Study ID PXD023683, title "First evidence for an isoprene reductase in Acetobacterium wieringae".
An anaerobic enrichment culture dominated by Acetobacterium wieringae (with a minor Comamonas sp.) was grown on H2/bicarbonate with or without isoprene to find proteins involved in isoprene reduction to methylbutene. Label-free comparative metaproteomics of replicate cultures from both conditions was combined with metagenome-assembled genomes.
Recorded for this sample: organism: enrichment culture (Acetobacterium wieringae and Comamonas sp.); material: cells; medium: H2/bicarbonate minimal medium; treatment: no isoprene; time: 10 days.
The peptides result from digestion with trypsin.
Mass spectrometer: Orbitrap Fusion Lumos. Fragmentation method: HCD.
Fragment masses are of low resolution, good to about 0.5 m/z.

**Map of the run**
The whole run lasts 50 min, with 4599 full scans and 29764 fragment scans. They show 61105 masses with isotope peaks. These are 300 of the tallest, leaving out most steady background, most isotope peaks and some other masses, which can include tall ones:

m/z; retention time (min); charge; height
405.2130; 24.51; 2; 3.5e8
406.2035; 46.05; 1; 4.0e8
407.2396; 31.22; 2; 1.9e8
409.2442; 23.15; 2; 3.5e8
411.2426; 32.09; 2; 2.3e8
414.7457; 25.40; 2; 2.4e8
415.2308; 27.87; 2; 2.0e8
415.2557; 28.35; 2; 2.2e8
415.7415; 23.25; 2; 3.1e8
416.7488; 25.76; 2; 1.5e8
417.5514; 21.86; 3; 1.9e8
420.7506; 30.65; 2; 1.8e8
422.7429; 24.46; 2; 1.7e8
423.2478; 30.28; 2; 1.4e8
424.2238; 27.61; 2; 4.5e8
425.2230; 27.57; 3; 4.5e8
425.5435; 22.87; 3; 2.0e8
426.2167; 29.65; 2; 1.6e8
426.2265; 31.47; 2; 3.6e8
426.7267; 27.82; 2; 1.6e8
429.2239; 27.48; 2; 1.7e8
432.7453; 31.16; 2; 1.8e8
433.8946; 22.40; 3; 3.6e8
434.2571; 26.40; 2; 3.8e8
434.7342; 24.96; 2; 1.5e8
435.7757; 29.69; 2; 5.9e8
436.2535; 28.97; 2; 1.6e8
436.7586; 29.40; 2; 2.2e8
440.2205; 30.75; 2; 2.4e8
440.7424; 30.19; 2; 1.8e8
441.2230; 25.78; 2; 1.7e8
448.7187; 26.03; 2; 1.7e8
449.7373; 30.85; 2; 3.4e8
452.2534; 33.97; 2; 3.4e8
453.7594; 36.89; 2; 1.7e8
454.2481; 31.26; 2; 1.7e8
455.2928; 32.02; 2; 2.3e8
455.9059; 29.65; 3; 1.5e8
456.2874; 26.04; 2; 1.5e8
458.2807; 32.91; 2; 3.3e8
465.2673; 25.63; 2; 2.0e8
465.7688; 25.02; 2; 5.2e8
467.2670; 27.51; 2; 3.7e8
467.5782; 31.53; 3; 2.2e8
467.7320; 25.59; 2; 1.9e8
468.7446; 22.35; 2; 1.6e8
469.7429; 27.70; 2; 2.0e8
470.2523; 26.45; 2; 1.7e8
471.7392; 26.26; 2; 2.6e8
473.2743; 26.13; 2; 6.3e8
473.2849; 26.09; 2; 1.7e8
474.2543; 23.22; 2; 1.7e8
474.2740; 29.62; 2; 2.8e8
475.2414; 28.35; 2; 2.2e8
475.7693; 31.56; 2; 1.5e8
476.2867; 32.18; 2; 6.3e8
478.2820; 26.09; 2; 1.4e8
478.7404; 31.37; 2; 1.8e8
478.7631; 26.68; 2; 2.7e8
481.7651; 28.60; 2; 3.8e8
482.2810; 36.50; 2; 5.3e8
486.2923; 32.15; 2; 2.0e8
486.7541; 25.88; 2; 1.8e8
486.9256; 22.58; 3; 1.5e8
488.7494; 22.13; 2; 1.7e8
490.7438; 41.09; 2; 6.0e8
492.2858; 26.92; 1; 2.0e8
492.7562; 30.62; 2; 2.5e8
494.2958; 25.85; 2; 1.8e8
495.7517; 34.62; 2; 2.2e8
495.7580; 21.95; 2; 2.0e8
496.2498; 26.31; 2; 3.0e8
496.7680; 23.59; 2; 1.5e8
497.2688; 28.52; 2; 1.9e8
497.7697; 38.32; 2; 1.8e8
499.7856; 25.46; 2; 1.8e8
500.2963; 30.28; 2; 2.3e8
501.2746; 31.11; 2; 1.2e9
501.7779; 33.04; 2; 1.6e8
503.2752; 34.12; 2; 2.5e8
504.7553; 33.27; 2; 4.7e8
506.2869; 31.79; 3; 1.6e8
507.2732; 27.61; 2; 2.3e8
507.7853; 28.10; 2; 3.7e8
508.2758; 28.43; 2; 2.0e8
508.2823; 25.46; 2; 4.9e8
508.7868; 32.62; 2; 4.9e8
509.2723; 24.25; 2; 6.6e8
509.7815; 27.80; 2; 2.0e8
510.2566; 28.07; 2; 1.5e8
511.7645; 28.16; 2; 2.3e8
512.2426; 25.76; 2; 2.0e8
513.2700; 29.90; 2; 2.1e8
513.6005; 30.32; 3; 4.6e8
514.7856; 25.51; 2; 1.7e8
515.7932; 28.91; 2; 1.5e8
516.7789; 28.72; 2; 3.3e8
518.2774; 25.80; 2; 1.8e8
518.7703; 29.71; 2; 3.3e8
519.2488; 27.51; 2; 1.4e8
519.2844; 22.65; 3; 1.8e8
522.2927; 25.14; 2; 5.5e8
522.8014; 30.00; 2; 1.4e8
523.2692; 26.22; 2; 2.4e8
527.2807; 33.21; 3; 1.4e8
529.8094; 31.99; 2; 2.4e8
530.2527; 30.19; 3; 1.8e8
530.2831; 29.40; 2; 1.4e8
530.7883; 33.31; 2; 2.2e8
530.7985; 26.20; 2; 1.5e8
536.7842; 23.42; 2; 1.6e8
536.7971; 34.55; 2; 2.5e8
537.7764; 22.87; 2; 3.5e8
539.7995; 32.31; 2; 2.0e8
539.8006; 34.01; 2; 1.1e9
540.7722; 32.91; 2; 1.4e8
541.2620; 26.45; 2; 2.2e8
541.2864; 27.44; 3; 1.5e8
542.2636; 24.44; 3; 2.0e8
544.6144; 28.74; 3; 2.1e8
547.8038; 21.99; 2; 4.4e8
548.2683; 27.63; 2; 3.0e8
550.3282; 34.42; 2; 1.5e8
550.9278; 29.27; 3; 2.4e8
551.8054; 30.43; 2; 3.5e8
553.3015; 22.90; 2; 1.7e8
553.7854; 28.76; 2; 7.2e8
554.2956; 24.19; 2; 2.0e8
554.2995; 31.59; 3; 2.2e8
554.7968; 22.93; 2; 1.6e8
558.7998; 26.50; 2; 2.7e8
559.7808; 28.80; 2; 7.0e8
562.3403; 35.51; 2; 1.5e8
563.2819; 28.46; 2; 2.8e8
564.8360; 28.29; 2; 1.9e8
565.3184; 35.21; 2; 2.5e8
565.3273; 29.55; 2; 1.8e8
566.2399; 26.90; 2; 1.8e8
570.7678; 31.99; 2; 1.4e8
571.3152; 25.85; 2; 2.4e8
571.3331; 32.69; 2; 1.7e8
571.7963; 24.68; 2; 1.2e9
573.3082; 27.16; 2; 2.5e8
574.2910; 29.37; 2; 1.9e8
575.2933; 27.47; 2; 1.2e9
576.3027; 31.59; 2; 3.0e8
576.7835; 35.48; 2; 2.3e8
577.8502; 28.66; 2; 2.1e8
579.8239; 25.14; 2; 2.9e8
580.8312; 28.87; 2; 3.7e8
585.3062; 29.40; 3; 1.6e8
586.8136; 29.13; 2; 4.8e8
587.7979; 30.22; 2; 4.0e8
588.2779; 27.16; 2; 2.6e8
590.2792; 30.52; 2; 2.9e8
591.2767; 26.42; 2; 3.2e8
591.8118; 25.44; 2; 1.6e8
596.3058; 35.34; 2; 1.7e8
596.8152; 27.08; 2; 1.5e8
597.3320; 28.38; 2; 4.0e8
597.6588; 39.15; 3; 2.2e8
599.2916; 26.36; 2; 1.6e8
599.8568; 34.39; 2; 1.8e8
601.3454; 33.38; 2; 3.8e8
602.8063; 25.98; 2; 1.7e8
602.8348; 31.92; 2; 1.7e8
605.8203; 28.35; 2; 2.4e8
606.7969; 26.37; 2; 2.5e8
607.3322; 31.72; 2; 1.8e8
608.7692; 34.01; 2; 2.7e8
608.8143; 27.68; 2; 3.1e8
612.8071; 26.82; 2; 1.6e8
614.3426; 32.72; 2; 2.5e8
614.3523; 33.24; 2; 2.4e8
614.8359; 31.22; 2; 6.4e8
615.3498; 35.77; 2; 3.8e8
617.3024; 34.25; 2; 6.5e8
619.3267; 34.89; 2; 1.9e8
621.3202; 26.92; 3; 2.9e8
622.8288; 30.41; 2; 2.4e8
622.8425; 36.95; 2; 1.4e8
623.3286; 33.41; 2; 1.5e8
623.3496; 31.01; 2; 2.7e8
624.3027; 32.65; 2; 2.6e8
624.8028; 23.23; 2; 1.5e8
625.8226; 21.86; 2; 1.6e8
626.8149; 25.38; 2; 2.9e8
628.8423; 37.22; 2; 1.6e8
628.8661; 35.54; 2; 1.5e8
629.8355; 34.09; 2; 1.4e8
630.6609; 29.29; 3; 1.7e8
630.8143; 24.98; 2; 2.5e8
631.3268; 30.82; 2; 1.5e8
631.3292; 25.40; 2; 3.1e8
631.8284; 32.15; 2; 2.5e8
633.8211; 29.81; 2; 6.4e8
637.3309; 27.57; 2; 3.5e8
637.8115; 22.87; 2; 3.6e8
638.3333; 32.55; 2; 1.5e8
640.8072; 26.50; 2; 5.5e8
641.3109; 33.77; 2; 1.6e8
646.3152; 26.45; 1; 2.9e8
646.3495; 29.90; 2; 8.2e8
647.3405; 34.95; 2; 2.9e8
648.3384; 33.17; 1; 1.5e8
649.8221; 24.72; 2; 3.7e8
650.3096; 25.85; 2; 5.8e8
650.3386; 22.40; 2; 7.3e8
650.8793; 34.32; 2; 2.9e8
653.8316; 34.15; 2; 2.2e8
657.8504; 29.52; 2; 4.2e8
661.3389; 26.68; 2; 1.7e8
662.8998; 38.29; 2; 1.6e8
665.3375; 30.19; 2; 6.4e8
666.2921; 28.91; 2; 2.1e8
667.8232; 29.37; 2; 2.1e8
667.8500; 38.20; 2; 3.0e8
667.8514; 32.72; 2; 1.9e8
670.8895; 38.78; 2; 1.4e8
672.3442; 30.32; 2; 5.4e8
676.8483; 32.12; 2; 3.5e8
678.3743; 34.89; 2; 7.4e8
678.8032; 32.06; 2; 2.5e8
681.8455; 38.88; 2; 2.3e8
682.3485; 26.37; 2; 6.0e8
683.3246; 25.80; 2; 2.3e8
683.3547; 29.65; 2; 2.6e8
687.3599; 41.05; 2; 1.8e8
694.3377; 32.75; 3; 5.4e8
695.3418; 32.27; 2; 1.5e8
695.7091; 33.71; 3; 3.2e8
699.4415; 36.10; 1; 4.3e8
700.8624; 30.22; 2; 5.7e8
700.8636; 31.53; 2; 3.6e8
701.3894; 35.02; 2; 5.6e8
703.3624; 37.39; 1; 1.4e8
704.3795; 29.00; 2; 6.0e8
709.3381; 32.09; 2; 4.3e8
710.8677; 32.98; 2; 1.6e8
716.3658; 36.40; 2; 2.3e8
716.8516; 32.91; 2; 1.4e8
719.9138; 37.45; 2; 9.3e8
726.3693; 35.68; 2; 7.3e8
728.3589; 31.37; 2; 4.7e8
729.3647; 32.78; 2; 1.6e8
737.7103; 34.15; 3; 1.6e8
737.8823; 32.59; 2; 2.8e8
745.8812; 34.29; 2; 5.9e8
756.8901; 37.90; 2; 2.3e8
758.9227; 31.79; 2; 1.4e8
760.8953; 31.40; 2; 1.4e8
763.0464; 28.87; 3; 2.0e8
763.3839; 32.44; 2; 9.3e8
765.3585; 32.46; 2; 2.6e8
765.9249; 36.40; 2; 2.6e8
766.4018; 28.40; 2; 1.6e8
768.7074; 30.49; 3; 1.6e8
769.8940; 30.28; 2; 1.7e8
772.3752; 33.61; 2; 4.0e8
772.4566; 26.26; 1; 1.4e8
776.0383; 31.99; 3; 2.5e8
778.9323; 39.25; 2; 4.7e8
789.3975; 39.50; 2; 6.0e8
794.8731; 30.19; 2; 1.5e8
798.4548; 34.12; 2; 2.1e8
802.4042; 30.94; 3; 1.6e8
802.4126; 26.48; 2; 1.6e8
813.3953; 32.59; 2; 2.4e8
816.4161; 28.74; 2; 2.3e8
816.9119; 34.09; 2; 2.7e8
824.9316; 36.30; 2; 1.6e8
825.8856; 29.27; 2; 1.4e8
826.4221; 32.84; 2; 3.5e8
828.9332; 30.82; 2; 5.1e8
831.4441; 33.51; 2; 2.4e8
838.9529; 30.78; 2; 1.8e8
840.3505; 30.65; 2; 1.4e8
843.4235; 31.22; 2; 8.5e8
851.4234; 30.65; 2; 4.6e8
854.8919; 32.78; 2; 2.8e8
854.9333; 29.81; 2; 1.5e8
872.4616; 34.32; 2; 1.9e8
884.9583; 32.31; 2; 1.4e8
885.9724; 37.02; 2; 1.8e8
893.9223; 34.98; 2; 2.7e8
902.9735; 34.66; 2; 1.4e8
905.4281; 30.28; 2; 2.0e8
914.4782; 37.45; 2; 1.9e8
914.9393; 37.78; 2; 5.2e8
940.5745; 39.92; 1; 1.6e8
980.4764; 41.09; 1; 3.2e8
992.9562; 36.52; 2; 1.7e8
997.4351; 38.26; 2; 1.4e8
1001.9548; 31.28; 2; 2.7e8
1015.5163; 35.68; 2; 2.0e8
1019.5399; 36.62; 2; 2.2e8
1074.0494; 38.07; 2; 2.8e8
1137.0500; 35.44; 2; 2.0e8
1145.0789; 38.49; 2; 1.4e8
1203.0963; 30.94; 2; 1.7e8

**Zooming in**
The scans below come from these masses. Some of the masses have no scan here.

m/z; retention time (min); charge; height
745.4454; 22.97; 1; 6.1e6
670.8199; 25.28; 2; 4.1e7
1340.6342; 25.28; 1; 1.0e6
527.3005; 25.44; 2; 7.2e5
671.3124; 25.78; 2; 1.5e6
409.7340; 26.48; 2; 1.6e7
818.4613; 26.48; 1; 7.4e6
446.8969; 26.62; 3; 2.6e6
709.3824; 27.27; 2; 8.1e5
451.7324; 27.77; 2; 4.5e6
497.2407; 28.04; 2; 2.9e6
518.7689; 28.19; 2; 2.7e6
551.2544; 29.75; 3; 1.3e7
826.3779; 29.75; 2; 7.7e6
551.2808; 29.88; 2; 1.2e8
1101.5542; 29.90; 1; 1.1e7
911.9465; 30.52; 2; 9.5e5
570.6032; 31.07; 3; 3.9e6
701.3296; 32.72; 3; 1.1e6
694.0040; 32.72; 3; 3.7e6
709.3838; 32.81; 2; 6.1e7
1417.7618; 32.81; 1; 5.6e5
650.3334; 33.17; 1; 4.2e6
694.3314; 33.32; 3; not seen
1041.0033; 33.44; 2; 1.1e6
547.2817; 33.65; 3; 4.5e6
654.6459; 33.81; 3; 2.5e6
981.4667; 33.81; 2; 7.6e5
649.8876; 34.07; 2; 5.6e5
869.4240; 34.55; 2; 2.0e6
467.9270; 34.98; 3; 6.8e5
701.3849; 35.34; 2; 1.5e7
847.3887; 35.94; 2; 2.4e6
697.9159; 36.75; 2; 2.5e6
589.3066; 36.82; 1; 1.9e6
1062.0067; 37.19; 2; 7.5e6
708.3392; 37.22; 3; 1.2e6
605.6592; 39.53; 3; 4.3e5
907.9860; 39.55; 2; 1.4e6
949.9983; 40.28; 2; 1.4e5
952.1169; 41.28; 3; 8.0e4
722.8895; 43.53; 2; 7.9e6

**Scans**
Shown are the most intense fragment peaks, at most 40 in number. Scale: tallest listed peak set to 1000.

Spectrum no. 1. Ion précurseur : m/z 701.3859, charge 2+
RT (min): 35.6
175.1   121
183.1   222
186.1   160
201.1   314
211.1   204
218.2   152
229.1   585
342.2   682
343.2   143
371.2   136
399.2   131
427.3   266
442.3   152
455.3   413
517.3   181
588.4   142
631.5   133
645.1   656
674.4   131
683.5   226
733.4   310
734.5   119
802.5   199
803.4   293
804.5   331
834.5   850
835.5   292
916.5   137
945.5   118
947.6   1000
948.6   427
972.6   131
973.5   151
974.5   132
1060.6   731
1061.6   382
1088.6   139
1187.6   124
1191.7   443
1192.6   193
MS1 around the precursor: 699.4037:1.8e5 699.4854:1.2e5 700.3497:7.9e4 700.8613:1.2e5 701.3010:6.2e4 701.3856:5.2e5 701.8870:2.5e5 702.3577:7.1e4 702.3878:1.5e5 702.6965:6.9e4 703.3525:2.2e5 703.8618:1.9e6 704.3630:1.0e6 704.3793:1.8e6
Peak identities:
218.2: y2
517.3: y5
733.4: y7
834.5: y8
947.6: y9
1060.6: y10
1191.7: y11
645.1: y12^2
211.1: b2
342.2: b3
455.3: b4
201.1: y2-NH3
183.1: a2
427.3: a4
734.5: y7 isotope
835.5: y8 isotope
948.6: y9 isotope
1061.6: y10 isotope
1192.6: y11 isotope
Top hit: IPMIITTDAEVAK, very high

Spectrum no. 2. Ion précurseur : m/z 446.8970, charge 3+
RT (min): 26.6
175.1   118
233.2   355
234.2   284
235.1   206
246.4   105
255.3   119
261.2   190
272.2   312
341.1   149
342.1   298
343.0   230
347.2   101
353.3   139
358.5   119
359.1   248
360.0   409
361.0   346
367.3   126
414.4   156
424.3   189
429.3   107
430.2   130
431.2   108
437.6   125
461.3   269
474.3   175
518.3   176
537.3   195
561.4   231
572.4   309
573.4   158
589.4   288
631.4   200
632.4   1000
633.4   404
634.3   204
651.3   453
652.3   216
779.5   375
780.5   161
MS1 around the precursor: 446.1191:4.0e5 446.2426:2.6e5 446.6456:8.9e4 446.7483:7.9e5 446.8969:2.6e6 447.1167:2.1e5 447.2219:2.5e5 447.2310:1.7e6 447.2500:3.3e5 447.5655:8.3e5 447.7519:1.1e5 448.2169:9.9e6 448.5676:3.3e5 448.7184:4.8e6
Peak identities:
234.2: y2
347.2: y3
461.3: y4
589.4: y5
424.3: b4
537.3: b5
651.3: b6
572.4: y5-NH3
652.3: b6 isotope
Top hit: NDHGINVQNLSK, very high

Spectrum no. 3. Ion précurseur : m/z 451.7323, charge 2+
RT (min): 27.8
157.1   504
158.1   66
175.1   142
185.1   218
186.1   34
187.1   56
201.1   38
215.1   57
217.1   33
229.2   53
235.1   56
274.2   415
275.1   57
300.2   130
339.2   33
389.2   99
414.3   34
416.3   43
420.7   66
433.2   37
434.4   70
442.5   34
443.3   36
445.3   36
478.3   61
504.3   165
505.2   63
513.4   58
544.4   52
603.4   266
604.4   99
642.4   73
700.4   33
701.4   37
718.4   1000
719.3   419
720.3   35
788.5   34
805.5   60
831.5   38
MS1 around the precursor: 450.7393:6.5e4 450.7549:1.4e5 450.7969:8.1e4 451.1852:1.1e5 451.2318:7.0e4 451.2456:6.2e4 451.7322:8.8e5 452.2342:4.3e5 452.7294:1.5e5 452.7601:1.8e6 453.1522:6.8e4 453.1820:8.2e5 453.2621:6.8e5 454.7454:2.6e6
Peak identities:
175.1: y1
274.2: y2
389.2: y3
504.3: y4
603.4: y5
718.4: y6
831.5: y7
416.3: y7^2
185.1: b2
300.2: b3
701.4: y6-NH3
157.1: a2
505.2: y4 isotope
604.4: y5 isotope
719.3: y6 isotope
Top hit: ALDVDDVR, very high

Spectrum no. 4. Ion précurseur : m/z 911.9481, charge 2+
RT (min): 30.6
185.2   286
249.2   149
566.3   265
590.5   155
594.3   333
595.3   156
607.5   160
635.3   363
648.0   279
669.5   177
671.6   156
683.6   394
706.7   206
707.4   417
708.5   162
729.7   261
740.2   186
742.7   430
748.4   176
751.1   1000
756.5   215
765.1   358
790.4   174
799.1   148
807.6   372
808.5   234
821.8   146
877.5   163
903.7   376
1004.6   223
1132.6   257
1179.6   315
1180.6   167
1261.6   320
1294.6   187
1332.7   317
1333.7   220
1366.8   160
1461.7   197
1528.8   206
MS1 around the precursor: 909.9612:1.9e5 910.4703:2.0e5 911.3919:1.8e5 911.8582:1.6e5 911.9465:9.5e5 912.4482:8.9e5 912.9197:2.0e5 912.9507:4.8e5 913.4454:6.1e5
Peak identities:
1366.8: y11
594.3: b5
707.4: b6
808.5: b7
1179.6: b10
590.5: b10^2
1294.6: b11
648.0: b11^2
1528.8: b13
765.1: b13^2
821.8: b14^2
790.4: b7-H2O
185.2: a2
566.3: a5
683.6: b12^2 or y11^2
595.3: b5 isotope
708.5: b6 isotope
1180.6: b10 isotope
Top hit: LVEDHITNKEDAYIY, very high

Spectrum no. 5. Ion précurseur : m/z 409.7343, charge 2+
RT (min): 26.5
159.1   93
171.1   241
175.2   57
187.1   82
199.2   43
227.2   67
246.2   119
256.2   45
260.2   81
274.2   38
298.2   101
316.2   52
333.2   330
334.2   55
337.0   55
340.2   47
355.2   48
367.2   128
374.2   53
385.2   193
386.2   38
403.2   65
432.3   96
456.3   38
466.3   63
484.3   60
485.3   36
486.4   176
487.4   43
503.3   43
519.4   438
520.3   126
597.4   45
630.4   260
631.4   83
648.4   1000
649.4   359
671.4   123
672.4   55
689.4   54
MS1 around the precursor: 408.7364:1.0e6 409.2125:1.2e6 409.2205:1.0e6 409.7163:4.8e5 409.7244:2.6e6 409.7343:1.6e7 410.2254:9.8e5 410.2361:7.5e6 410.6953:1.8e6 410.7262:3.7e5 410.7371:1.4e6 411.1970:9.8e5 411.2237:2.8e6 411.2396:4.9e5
Peak identities:
246.2: y2
333.2: y3
432.3: y4
519.4: y5
260.2: y5^2
648.4: y6
171.1: b2
486.4: b5
672.4: b7
630.4: y6-H2O
487.4: b5 isotope
520.3: y5 isotope
649.4: y6 isotope
Top hit: GLESVSVK, high

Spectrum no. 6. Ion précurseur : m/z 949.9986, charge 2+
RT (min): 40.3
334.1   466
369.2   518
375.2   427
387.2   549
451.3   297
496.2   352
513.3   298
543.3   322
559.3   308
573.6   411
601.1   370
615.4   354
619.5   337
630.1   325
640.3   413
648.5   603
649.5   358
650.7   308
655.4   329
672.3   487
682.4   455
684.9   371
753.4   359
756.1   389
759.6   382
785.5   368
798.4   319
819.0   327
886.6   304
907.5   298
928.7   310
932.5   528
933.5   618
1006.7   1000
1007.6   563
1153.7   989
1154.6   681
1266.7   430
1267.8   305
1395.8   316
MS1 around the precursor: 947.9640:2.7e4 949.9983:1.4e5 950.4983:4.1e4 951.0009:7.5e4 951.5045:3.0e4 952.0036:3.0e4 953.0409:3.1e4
Peak identities:
496.2: y4
682.4: y6
753.4: y7
1006.7: y10
1153.7: y11
1266.7: y12
1395.8: y13
375.2: b3
615.4: b5-H2O
1007.6: y10 isotope
1154.6: y11 isotope
1267.8: y12 isotope
Top hit: VFQEEIFGPVASVTTFK, very high

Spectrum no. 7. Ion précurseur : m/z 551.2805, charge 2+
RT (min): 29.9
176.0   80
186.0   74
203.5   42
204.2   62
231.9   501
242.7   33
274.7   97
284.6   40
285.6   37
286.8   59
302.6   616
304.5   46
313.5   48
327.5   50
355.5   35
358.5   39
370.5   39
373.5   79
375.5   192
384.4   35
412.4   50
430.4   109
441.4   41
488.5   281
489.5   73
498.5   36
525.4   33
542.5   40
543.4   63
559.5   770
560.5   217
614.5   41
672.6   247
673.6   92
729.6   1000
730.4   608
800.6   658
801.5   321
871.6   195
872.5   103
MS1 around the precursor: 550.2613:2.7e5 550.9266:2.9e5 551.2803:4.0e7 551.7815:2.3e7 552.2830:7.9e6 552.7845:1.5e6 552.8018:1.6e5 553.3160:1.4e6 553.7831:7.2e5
Peak identities:
304.5: y2
375.5: y3
488.5: y4
559.5: y5
672.6: y6
729.6: y7
800.6: y8
871.6: y9
373.5: b4
430.4: b5
543.4: b6
614.5: b7
358.5: y3-NH3
355.5: b4-H2O
412.4: b5-H2O
525.4: b6-H2O
489.5: y4 isotope
560.5: y5 isotope
673.6: y6 isotope
730.4: y7 isotope
801.5: y8 isotope
872.5: y9 isotope
Top hit: DDAAGLAIAER, very high

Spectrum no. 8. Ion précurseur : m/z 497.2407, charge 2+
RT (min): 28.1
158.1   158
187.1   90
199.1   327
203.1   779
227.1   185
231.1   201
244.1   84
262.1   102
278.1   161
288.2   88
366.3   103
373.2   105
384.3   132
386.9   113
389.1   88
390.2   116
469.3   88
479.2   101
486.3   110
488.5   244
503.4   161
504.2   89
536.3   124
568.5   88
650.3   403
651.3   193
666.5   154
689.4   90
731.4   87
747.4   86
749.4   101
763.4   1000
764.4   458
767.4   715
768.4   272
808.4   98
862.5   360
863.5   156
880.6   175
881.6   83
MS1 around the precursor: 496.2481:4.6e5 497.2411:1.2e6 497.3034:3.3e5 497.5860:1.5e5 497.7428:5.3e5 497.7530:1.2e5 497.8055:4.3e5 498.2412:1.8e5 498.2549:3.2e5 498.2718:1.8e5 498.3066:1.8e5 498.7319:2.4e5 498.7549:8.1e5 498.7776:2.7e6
Peak identities:
278.1: y2
536.3: y4
650.3: y5
763.4: y6
862.5: y7
231.1: b2
390.2: y3-NH3
203.1: a2
488.5: parent-H2O^2
651.3: y5 isotope
764.4: y6 isotope
863.5: y7 isotope
Top hit: MVINEEMK, very high

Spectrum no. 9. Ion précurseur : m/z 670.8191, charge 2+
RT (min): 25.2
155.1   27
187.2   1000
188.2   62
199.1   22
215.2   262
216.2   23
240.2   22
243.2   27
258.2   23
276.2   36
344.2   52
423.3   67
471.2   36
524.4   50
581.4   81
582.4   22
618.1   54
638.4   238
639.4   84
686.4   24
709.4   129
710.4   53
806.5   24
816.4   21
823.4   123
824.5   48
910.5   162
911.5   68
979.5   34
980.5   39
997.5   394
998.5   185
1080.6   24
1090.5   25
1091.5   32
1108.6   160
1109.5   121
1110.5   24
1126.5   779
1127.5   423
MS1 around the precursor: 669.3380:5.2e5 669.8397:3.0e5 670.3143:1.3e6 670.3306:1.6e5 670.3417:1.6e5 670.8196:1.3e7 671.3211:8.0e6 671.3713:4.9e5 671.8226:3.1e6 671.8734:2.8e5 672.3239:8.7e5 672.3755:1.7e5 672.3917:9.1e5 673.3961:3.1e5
Peak identities:
276.2: y2
423.3: y3
524.4: y4
581.4: y5
638.4: y6
709.4: y7
823.4: y8
910.5: y9
997.5: y10
1126.5: y11
215.2: b2
344.2: b3
258.2: y2-H2O
806.5: y8-NH3
979.5: y10-H2O
980.5: y10-NH3
1108.6: y11-H2O
686.4: b7-NH3
187.2: a2
582.4: y5 isotope
639.4: y6 isotope
710.4: y7 isotope
824.5: y8 isotope
911.5: y9 isotope
998.5: y10 isotope
1127.5: y11 isotope
Top hit: TIESSNAGGTFEK, very high

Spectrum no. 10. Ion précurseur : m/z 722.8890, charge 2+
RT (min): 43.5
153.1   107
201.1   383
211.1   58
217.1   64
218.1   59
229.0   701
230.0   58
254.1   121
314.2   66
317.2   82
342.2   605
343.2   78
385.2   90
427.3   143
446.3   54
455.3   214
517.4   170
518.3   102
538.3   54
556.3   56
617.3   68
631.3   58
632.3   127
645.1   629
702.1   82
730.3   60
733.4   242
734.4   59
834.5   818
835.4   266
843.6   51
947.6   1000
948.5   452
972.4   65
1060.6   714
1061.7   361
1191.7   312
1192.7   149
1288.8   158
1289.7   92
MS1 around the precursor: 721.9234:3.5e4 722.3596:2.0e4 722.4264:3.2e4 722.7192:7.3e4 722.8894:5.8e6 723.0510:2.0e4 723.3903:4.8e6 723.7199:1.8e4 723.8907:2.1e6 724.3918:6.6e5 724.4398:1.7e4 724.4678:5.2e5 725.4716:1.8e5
Compared with scan 1, the neutral mass is about 43.01 Da heavier. Shared peaks include that scan's y5, y7, y8, y9, y10, y11 and y12^2. Shifted by that mass: that scan's b2 to 254.1, b3 to 385.2.
Peak identities:
317.2: y3
446.3: y4
517.4: y5
632.3: y6
733.4: y7
834.5: y8
947.6: y9
1060.6: y10
1191.7: y11
1288.8: y12
645.1: y12^2
254.1: b2
385.2: b3
201.1: y2-NH3
734.4: y7 isotope
835.4: y8 isotope
948.5: y9 isotope
1061.7: y10 isotope
1192.7: y11 isotope
1289.7: y12 isotope
Top hit: [+43.0058]-IPMIITTDAEVAK, moderate

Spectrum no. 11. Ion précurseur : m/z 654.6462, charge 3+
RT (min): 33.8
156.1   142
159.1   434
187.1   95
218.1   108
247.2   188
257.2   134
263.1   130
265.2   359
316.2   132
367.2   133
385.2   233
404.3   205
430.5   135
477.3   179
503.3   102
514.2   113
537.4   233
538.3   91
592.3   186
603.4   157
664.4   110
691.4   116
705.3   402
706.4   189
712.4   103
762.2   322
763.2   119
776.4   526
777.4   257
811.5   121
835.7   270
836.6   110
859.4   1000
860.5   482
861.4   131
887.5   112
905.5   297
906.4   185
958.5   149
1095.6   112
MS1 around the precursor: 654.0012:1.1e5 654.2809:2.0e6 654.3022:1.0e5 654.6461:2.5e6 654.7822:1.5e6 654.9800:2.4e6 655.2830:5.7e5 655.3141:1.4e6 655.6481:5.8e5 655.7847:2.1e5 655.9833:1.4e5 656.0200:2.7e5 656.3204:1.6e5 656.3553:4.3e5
Peak identities:
218.1: y2
477.3: y5
592.3: y6
691.4: y7
859.4: y9
430.5: y9^2
958.5: y10
1095.6: y11
835.7: y16^2
316.2: y3-NH3
603.4: y12-H2O^2
265.2: a2
762.2: y15^2 or y8
860.5: y9 isotope
Top hit: EYFDALQHVPAVDGSDAK, very high

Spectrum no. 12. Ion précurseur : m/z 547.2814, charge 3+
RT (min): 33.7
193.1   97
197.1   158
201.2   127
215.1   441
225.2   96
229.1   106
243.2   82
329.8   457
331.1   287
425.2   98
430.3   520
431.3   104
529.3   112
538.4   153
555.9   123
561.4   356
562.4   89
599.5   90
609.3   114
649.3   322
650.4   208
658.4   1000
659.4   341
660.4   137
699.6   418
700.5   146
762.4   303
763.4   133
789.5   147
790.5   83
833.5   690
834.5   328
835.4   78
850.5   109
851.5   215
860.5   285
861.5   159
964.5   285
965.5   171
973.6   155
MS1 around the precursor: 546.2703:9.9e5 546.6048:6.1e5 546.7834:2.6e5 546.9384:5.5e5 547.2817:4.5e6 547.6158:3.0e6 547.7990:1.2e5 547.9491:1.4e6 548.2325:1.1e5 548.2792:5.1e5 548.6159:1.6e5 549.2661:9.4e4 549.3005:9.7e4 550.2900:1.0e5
Peak identities:
331.1: y3
430.3: y4
561.4: y5
658.4: y6
329.8: y6^2
789.5: y7
860.5: y8
973.6: y9
555.9: y10^2
599.5: y11^2
699.6: y13^2
243.2: b2
851.5: b8
225.2: b2-H2O
425.2: b4-H2O
649.3: b6-H2O
762.4: b7-H2O
833.5: b8-H2O
964.5: b9-H2O
215.1: a2
431.3: y4 isotope
562.4: y5 isotope
659.4: y6 isotope
763.4: b7-H2O isotope
790.5: y7 isotope
834.5: b8-H2O isotope
861.5: y8 isotope
965.5: b9-H2O isotope
Top hit: EIAESHLAMPMVVGR, very high

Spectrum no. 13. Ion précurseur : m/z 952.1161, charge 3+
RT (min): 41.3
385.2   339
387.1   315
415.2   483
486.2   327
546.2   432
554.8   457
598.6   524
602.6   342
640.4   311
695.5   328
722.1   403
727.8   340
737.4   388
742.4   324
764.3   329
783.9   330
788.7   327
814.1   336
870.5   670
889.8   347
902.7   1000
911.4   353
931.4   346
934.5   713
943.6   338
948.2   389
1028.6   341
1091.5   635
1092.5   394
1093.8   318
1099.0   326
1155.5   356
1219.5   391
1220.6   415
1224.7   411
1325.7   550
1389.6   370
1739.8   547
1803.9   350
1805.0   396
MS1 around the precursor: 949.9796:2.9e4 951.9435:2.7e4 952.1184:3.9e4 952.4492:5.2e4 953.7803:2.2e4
Peak identities:
1091.5: y8
1389.6: y12
695.5: y12^2
1803.9: y16
902.7: y16^2
1099.0: y19^2
387.1: b4
931.4: b19^2
546.2: y14^3 or y8^2
1219.5: y10 or b12
1805.0: y16 isotope
Top hit: VADTN[+0.9840]GVYMVPAFVGLGAPHWDM[+15.9949]YAR, moderate

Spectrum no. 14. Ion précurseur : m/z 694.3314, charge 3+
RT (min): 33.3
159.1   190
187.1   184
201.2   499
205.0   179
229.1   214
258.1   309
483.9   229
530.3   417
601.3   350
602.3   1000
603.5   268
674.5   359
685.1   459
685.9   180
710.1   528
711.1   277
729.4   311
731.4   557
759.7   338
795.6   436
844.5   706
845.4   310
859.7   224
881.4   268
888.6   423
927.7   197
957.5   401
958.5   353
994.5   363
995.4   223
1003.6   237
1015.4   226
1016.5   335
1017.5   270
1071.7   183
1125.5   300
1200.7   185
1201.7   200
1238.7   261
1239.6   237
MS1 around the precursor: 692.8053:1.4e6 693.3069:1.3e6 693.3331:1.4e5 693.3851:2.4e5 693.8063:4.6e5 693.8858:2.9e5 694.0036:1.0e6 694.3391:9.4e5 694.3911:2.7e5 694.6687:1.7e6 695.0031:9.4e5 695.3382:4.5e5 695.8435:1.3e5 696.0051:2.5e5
Peak identities:
530.3: y4
601.3: y5
729.4: y6
844.5: y7
957.5: y8
1201.7: y10
710.1: y12^2
759.7: y13^2
795.6: y14^2
859.7: y15^2
888.6: y16^2
205.0: b2
187.1: b2-H2O
845.4: y7 isotope
Top hit: FGTGEAVAFEN[+0.9840]IDKAPEER, low

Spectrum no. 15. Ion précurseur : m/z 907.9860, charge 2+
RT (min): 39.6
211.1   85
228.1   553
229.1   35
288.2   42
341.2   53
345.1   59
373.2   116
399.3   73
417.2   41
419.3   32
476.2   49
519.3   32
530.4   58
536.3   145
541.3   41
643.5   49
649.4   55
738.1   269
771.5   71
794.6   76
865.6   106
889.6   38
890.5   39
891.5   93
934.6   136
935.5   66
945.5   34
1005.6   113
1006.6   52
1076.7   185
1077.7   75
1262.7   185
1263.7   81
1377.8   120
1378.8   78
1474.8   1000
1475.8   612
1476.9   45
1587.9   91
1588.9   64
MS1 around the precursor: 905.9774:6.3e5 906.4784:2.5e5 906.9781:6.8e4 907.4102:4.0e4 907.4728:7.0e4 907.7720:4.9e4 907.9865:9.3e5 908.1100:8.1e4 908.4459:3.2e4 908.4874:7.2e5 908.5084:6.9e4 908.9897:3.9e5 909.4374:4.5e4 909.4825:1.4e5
Peak identities:
288.2: y2
417.2: y3
530.4: y4
643.5: y5
771.5: y6
934.6: y7
1005.6: y8
1076.7: y9
1262.7: y11
1377.8: y12
1474.8: y13
738.1: y13^2
1587.9: y14
794.6: y14^2
228.1: b2
341.2: b3
399.3: y3-H2O
211.1: b2-NH3
536.3: b5-NH3
935.5: y7 isotope
1006.6: y8 isotope
1077.7: y9 isotope
1263.7: y11 isotope
1378.8: y12 isotope
1475.8: y13 isotope
1588.9: y14 isotope
Top hit: VQIPDGEAAYQILEIR, very high

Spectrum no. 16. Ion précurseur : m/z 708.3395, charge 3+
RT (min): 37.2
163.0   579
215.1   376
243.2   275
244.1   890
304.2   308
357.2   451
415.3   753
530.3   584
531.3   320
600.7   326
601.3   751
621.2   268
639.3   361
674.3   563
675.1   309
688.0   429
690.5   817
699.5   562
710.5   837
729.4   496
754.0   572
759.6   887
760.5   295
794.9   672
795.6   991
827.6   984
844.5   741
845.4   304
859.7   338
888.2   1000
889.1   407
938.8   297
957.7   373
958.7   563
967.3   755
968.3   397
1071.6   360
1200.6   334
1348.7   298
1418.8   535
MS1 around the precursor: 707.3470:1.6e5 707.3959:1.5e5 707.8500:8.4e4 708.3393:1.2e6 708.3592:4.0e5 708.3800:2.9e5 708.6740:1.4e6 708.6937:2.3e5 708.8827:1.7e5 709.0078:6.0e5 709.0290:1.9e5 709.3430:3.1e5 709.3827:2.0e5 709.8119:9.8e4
Peak identities:
304.2: y2
530.3: y4
601.3: y5
729.4: y6
844.5: y7
957.7: y8
1071.6: y9
1200.6: y10
600.7: y10^2
674.3: y11^2
1418.8: y12
759.6: y13^2
794.9: y14^2
859.7: y15^2
888.2: y16^2
938.8: y17^2
967.3: y18^2
163.0: a1
845.4: y7 isotope
Top hit: [+43.0058]-FGTGEAVAFENIDKAPEER, low

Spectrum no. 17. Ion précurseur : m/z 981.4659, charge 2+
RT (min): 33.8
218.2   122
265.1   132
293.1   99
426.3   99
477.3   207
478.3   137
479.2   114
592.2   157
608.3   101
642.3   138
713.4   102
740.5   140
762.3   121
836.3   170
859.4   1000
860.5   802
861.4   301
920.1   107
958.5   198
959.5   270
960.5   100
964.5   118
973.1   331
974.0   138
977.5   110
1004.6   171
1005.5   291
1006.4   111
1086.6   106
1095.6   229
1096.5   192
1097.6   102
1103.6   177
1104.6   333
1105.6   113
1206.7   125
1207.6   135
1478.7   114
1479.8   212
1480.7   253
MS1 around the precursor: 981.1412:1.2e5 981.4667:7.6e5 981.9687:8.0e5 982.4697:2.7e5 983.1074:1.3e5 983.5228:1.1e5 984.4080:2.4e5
The same neutral mass as scan 11, in a different charge state and at about the same time. Shared peaks include that scan's y2, y5, y6, y9, y10 and y11.
Peak identities:
218.2: y2
477.3: y5
592.2: y6
762.3: y8
859.4: y9
958.5: y10
1095.6: y11
293.1: b2
1004.6: b8
1103.6: b9
1206.7: y12-NH3
608.3: b5-H2O
1086.6: b9-NH3
265.1: a2
1096.5: y11 isotope
Top hit: EYFDALQHVPAVDGSDAK, high

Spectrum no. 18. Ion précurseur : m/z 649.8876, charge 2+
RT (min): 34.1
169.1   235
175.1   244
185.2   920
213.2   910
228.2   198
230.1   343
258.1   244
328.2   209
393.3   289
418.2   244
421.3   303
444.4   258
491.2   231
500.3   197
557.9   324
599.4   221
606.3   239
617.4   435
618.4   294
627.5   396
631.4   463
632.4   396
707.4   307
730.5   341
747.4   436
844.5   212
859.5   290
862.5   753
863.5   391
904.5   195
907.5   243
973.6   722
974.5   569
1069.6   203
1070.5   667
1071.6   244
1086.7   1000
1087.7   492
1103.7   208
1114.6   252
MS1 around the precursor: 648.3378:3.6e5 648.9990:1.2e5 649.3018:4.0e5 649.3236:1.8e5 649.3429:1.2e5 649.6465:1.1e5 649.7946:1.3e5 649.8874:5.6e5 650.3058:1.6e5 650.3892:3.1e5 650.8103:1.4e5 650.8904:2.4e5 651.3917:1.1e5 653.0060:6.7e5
Peak identities:
418.2: y4
617.4: y6
730.5: y7
859.5: y8
973.6: y9
1086.7: y10
213.2: b2
599.4: y6-H2O
1069.6: y10-NH3
185.2: a2
974.5: y9 isotope
1087.7: y10 isotope
Top hit: IVINELQATGLK, very high

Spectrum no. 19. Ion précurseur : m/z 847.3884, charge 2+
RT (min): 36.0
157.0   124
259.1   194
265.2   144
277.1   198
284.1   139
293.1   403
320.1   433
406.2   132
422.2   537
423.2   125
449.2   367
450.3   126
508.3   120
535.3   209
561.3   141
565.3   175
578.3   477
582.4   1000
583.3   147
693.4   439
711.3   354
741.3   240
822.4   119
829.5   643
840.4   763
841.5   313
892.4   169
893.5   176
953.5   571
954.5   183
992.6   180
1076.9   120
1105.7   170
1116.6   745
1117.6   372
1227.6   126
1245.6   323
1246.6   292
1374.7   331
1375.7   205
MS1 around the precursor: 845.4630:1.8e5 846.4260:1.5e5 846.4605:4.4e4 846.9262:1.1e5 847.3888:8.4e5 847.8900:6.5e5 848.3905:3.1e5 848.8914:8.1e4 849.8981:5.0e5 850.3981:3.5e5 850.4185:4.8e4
Peak identities:
284.1: y2
582.4: y5
711.3: y6
840.4: y7
953.5: y8
1116.6: y9
1245.6: y10
1374.7: y11
157.0: b1
320.1: b2
449.2: b3
578.3: b4
741.3: b5
565.3: y5-NH3
822.4: y7-H2O
1227.6: y10-H2O
561.3: b4-NH3
450.3: b3 isotope
583.3: y5 isotope
841.5: y7 isotope
954.5: y8 isotope
1117.6: y9 isotope
1246.6: y10 isotope
1375.7: y11 isotope
Top hit: [+43.0058]-LYEEYLEEPNSHK, high

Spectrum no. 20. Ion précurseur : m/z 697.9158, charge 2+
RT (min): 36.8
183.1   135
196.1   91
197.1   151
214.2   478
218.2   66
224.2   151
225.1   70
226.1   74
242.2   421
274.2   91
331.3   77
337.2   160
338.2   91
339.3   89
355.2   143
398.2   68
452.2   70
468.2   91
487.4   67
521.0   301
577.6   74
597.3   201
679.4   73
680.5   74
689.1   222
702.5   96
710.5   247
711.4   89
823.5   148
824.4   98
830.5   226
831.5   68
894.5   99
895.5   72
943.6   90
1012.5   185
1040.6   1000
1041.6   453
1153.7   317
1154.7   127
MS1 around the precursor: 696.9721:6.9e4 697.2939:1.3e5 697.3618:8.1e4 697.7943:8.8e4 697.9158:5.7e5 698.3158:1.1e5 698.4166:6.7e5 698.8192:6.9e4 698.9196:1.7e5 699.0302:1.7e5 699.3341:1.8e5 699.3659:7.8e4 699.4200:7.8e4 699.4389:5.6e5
Peak identities:
218.2: y2
331.3: y3
702.5: y6
830.5: y7
943.6: y8
1040.6: y9
521.0: y9^2
1153.7: y10
577.6: y10^2
242.2: b2
355.2: b3
452.2: b4
224.2: b2-H2O
337.2: b3-H2O
214.2: a2
689.1: parent-H2O^2
831.5: y7 isotope
1041.6: y9 isotope
1154.7: y10 isotope
Top hit: QIIPIQEEILAK, very high

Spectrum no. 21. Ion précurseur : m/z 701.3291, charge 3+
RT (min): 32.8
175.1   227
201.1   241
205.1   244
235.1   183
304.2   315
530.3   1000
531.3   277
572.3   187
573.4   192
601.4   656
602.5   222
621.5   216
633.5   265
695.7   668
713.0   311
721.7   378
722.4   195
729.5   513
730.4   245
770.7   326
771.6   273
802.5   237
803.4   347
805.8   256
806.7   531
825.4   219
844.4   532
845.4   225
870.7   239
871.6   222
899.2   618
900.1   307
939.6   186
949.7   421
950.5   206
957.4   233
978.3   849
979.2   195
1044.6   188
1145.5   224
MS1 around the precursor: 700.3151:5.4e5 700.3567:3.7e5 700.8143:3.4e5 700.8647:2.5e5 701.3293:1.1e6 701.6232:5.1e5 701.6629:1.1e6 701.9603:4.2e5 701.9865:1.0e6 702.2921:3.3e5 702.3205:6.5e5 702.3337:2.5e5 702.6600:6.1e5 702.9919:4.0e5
Peak identities:
175.1: y1
304.2: y2
530.3: y4
601.4: y5
729.5: y6
844.4: y7
957.4: y8
770.7: y13^2
805.8: y14^2
870.7: y15^2
899.2: y16^2
949.7: y17^2
633.5: y17^3
978.3: y18^2
205.1: b2
1145.5: b11
573.4: b11^2
939.6: y8-H2O
695.7: parent-H2O^3
531.3: y4 isotope
602.5: y5 isotope
730.4: y6 isotope
845.4: y7 isotope
Top hit: FGTGEAVAFENIDKAPEER, carrying a sodium ion in place of a proton (+21.982 Da) at an undetermined site, high

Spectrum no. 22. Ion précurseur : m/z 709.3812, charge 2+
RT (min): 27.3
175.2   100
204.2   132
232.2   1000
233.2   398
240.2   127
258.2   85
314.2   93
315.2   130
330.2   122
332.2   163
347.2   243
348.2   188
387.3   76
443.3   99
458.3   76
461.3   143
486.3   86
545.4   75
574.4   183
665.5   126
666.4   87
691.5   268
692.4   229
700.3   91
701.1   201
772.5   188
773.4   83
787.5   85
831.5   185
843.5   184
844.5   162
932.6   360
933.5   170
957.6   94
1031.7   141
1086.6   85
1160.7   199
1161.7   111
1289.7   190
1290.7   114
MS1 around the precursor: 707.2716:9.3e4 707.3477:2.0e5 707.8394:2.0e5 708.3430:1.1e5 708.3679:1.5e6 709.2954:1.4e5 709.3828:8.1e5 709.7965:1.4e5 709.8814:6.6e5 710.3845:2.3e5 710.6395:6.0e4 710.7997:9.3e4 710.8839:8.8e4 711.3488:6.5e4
Peak identities:
204.2: y2
332.2: y3
461.3: y4
574.4: y5
831.5: y8
932.6: y9
1031.7: y10
1160.7: y11
1289.7: y12
258.2: b2
387.3: b3
486.3: b4
957.6: b9
1086.6: b10
314.2: y3-H2O
315.2: y3-NH3
443.3: y4-H2O
240.2: b2-H2O
458.3: a4
700.3: parent-H2O^2
933.5: y9 isotope
1161.7: y11 isotope
1290.7: y12 isotope
Top hit: KEEVTGSILEQGK, very high

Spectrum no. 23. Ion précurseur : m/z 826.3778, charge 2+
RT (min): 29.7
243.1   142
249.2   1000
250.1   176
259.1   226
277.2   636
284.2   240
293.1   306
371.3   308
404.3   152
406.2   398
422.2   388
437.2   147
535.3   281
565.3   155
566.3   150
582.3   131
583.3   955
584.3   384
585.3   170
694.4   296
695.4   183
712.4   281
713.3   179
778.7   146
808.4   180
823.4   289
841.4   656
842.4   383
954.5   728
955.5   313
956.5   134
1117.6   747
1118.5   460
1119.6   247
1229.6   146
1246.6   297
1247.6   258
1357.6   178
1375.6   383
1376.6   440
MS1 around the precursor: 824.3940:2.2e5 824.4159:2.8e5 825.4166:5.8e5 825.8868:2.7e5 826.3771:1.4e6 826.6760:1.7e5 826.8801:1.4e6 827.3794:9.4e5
Peak identities:
284.2: y2
371.3: y3
583.3: y5
712.4: y6
841.4: y7
954.5: y8
1117.6: y9
1246.6: y10
1375.6: y11
277.2: b2
406.2: b3
535.3: b4
565.3: y5-H2O
694.4: y6-H2O
823.4: y7-H2O
1229.6: y10-NH3
1357.6: y11-H2O
259.1: b2-H2O
249.2: a2
584.3: y5 isotope
842.4: y7 isotope
955.5: y8 isotope
1118.5: y9 isotope
1247.6: y10 isotope
Top hit: LYEEYLEEPN[+0.9840]SHK, high

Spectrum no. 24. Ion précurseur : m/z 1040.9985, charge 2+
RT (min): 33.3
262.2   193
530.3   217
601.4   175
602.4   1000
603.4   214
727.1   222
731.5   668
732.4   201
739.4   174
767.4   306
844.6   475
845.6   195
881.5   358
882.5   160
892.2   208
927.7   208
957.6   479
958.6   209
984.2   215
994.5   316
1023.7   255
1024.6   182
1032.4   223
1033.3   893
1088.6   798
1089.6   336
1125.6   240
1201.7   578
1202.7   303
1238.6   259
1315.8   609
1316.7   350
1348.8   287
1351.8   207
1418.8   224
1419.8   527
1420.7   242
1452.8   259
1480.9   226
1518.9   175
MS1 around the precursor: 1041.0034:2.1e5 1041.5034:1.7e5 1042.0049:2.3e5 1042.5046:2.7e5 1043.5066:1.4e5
Compared with scan 21, this peptide measures about 20.98 Da lighter. Shared peaks include scan 21's y4, y5, y7 and y8.
Peak identities:
530.3: y4
601.4: y5
844.6: y7
957.6: y8
1201.7: y10
1348.8: y11
1419.8: y12
1518.9: y13
1480.9: b14
1452.8: a14
1032.4: parent-H2O^2
845.6: y7 isotope
958.6: y8 isotope
1202.7: y10 isotope
1420.7: y12 isotope
Top hit: FGTGEAVAFEN[+0.9840]IDKAPEER, moderate

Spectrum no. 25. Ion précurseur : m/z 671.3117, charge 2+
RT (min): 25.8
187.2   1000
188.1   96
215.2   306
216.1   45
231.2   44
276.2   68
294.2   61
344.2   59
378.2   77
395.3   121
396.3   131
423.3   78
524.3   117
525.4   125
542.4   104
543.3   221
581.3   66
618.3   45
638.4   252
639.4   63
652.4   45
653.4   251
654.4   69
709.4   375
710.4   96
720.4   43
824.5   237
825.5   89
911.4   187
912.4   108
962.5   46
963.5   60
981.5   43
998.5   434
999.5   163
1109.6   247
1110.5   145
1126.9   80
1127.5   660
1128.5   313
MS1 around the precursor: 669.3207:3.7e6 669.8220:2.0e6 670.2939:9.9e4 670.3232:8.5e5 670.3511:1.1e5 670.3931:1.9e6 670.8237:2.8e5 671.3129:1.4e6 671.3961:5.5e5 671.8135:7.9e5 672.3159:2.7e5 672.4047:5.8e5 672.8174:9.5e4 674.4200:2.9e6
Relative to scan 9, this peptide measures about 0.99 Da heavier. The peaks in common include scan 9's b2, b3, y2, y3, y4, y5, y6 and y7.
Peak identities:
276.2: y2
423.3: y3
524.3: y4
581.3: y5
638.4: y6
709.4: y7
824.5: y8
911.4: y9
998.5: y10
1127.5: y11
215.2: b2
344.2: b3
981.5: y10-NH3
1109.6: y11-H2O
187.2: a2
639.4: y6 isotope
710.4: y7 isotope
825.5: y8 isotope
912.4: y9 isotope
999.5: y10 isotope
1128.5: y11 isotope
Top hit: TIESSN[+0.9840]AGGTFEK, very high

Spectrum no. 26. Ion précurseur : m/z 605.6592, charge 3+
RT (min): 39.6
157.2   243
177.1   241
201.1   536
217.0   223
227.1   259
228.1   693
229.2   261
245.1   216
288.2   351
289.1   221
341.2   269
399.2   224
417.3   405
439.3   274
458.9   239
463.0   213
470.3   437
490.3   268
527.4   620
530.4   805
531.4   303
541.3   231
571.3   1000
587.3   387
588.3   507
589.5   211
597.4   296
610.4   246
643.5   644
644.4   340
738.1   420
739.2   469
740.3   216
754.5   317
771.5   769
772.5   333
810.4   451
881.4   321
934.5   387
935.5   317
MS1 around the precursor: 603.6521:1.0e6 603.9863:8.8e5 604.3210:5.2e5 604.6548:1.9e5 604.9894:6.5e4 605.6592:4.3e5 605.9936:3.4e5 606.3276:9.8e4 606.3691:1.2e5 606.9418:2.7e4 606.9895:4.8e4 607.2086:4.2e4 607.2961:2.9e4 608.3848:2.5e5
Same neutral mass as scan 15, at another charge and at about the same time. The peaks in common include scan 15's b3, y2, y3, y4, y5, y6, y7 and y13^2.
Peak identities:
288.2: y2
417.3: y3
530.4: y4
643.5: y5
771.5: y6
934.5: y7
738.1: y13^2
228.1: b2
341.2: b3
610.4: b6
810.4: b8
881.4: b9
157.2: y1-H2O
399.2: y3-H2O
531.4: y4 isotope
644.4: y5 isotope
772.5: y6 isotope
Top hit: VQIPDGEAAYQILEIR, very high

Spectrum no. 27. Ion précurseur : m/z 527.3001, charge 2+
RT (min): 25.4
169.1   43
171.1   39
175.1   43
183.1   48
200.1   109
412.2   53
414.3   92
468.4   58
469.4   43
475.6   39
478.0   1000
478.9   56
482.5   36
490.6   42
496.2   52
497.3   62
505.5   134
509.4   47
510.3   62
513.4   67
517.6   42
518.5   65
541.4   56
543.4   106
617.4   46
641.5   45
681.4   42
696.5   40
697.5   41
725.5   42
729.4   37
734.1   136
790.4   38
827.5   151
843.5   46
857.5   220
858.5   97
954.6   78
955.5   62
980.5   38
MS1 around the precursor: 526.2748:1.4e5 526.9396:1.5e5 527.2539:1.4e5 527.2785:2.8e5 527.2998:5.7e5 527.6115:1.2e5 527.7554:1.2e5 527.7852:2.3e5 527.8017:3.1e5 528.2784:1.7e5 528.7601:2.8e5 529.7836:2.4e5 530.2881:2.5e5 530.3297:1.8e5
Peak identities:
543.4: y5
857.5: y8
954.6: y9
478.0: y9^2
790.4: b8-H2O
169.1: a2
518.5: parent-H2O^2
858.5: y8 isotope
Top hit: VPGEQPVTVK, high

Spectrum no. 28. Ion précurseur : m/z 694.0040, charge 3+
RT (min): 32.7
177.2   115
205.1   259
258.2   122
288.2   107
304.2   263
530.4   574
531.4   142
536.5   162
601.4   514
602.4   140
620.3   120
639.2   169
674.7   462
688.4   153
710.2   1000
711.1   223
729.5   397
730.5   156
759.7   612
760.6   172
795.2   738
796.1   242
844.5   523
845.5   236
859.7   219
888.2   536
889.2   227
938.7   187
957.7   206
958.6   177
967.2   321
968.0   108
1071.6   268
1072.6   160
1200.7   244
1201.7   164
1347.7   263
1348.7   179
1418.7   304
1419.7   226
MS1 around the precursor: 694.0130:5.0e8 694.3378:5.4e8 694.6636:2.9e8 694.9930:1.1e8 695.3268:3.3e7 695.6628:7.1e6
Against scan 21, this peptide measures about 21.98 Da lighter. The peaks in common include scan 21's b2, y2, y4, y5, y6, y7 and y8. Moved by the same mass, divided by the ion's charge: scan 21's y13^2 to 759.7, y14^2 to 795.2, y15^2 to 859.7, y16^2 to 888.2, y17^2 to 938.7.
Peak identities:
304.2: y2
530.4: y4
601.4: y5
729.5: y6
844.5: y7
957.7: y8
1071.6: y9
536.5: y9^2
1200.7: y10
1347.7: y11
674.7: y11^2
1418.7: y12
710.2: y12^2
759.7: y13^2
795.2: y14^2
859.7: y15^2
888.2: y16^2
938.7: y17^2
967.2: y18^2
205.1: b2
288.2: b3-H2O
177.2: a2
688.4: parent-H2O^3
531.4: y4 isotope
602.4: y5 isotope
730.5: y6 isotope
845.5: y7 isotope
1072.6: y9 isotope
1201.7: y10 isotope
1348.7: y11 isotope
1419.7: y12 isotope
Top hit: FGTGEAVAFENIDKAPEER, very high

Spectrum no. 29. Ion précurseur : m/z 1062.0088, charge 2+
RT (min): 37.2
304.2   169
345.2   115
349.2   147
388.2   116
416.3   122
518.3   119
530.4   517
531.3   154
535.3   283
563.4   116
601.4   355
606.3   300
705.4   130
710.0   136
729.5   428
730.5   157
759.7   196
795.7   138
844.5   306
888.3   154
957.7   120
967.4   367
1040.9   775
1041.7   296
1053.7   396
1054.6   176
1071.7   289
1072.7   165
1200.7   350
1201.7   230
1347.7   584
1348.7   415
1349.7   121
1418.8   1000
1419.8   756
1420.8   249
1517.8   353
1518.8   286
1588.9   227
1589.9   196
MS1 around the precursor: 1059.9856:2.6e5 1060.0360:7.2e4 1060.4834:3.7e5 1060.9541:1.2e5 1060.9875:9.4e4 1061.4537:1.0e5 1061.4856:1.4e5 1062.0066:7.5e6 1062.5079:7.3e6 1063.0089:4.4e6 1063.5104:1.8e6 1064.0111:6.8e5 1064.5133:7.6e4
Relative to scan 28, this peptide measures about 43.01 Da heavier. The peaks in common include that scan's y9, y10, y11, y12, y12^2, y13^2, y16^2 and y18^2.
Peak identities:
304.2: y2
530.4: y4
601.4: y5
729.5: y6
844.5: y7
957.7: y8
1071.7: y9
1200.7: y10
1347.7: y11
1418.8: y12
710.0: y12^2
1517.8: y13
759.7: y13^2
1588.9: y14
888.3: y16^2
967.4: y18^2
349.2: b3
535.3: b5
606.3: b6
705.4: b7
416.3: y3-NH3
388.2: b4-H2O
518.3: b5-NH3
531.3: y4 isotope
730.5: y6 isotope
1072.7: y9 isotope
1201.7: y10 isotope
1348.7: y11 isotope
1419.8: y12 isotope
1518.8: y13 isotope
1589.9: y14 isotope
Top hit: [+43.0058]-FGTGEAVAFENIDKAPEER, high

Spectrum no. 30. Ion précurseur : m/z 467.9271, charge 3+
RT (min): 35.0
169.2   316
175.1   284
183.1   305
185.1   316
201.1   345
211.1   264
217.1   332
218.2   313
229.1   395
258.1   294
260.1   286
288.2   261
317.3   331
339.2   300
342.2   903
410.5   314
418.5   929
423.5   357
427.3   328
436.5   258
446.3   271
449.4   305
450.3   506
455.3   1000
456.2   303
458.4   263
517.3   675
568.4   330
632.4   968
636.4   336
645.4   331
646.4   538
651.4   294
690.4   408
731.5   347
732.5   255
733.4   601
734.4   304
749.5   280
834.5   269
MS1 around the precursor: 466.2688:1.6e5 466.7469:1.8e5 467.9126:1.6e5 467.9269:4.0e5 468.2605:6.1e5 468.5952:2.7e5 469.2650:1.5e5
Same neutral mass as scan 1, in a different charge state. Recurring here: scan 1's b2, b3, b4, y2, y5, y7 and y8.
Peak identities:
218.2: y2
317.3: y3
446.3: y4
517.3: y5
632.4: y6
733.4: y7
834.5: y8
211.1: b2
342.2: b3
455.3: b4
568.4: b5
651.4: b6-H2O
183.1: a2
456.2: b4 isotope
734.4: y7 isotope
Top hit: IPMIITTDAEVAK, very high

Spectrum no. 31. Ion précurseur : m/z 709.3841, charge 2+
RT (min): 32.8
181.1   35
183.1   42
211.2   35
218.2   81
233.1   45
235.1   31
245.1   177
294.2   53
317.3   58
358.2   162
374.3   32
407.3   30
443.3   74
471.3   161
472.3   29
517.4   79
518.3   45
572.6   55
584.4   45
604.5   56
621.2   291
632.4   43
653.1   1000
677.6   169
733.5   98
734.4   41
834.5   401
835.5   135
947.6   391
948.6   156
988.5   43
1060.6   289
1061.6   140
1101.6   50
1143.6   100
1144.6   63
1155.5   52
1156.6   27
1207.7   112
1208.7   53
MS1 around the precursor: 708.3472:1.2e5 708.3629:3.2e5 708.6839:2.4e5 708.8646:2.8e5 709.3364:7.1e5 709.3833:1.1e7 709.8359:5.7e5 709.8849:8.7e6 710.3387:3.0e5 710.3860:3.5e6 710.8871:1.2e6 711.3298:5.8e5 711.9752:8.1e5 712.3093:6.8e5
Against scan 30, this peptide measures about 15.99 Da heavier. The peaks in common include scan 30's b2, y2, y3, y5, y6, y7 and y8. Moved by the same mass: scan 30's b3 to 358.2, b4 to 471.3, b5 to 584.4.
Peak identities:
218.2: y2
317.3: y3
517.4: y5
632.4: y6
733.5: y7
834.5: y8
947.6: y9
1060.6: y10
1207.7: y11
604.5: y11^2
653.1: y12^2
211.2: b2
358.2: b3
471.3: b4
584.4: b5
1101.6: b10
183.1: a2
443.3: a4
472.3: b4 isotope
734.4: y7 isotope
835.5: y8 isotope
948.6: y9 isotope
1061.6: y10 isotope
1208.7: y11 isotope
Top hit: IPM[+15.9949]IITTDAEVAK, very high

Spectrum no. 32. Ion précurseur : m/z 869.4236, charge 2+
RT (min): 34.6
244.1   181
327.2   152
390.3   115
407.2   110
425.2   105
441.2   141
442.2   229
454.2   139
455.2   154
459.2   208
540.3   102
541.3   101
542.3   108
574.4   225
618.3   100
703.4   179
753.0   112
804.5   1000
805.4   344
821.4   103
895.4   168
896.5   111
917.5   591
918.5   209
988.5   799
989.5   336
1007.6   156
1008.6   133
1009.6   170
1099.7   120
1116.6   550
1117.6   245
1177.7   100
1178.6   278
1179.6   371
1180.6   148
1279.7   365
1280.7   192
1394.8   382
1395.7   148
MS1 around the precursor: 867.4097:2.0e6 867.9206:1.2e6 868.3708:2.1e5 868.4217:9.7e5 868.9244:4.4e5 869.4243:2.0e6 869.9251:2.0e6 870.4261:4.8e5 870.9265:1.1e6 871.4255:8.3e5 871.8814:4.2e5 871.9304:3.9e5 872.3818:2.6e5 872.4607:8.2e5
Peak identities:
390.3: y3
574.4: y5
703.4: y6
804.5: y7
917.5: y8
988.5: y9
1116.6: y10
1279.7: y11
1394.8: y12
459.2: b4
821.4: b7
1099.7: y10-NH3
753.0: y13-H2O^2
327.2: b3-NH3
441.2: b4-H2O
442.2: b4-NH3
1007.6: a9
805.4: y7 isotope
918.5: y8 isotope
989.5: y9 isotope
1117.6: y10 isotope
1280.7: y11 isotope
1395.7: y12 isotope
Top hit: TNQDYQAITEALNTR, very high

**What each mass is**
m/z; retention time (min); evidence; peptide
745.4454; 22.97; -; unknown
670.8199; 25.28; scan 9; TIESSNAGGTFEK
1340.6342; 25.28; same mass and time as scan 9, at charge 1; TIESSNAGGTFEK
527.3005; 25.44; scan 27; VPGEQPVTVK
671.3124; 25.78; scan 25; TIESSN[+0.9840]AGGTFEK
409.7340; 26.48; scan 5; GLESVSVK
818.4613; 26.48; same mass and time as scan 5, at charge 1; GLESVSVK
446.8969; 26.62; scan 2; NDHGINVQNLSK
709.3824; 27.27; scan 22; KEEVTGSILEQGK
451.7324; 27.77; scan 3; ALDVDDVR
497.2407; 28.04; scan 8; MVINEEMK
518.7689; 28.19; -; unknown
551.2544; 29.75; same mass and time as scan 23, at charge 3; LYEEYLEEPN[+0.9840]SHK
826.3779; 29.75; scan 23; LYEEYLEEPN[+0.9840]SHK
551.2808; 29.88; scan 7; DDAAGLAIAER
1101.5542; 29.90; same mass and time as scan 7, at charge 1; DDAAGLAIAER
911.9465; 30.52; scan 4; LVEDHITNKEDAYIY
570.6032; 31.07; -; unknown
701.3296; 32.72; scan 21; FGTGEAVAFENIDKAPEER with a sodium ion in place of a proton (+21.982 Da); the site is not settled
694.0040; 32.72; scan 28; FGTGEAVAFENIDKAPEER
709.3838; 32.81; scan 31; IPM[+15.9949]IITTDAEVAK
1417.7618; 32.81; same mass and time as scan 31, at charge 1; IPM[+15.9949]IITTDAEVAK
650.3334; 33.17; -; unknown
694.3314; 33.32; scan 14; FGTGEAVAFEN[+0.9840]IDKAPEER (only a guess)
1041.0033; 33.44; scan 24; FGTGEAVAFEN[+0.9840]IDKAPEER (uncertain)
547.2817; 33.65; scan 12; EIAESHLAMPMVVGR
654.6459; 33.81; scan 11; EYFDALQHVPAVDGSDAK
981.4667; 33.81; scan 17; EYFDALQHVPAVDGSDAK
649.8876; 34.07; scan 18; IVINELQATGLK
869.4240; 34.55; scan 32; TNQDYQAITEALNTR
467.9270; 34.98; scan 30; IPMIITTDAEVAK
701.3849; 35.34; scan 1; IPMIITTDAEVAK
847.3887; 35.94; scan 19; [+43.0058]-LYEEYLEEPNSHK
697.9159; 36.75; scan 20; QIIPIQEEILAK
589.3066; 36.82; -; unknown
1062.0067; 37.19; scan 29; [+43.0058]-FGTGEAVAFENIDKAPEER
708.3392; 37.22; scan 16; [+43.0058]-FGTGEAVAFENIDKAPEER (uncertain)
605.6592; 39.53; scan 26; VQIPDGEAAYQILEIR
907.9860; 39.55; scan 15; VQIPDGEAAYQILEIR
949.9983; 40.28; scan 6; VFQEEIFGPVASVTTFK
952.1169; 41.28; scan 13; VADTN[+0.9840]GVYMVPAFVGLGAPHWDM[+15.9949]YAR (uncertain)
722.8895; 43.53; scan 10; [+43.0058]-IPMIITTDAEVAK (uncertain)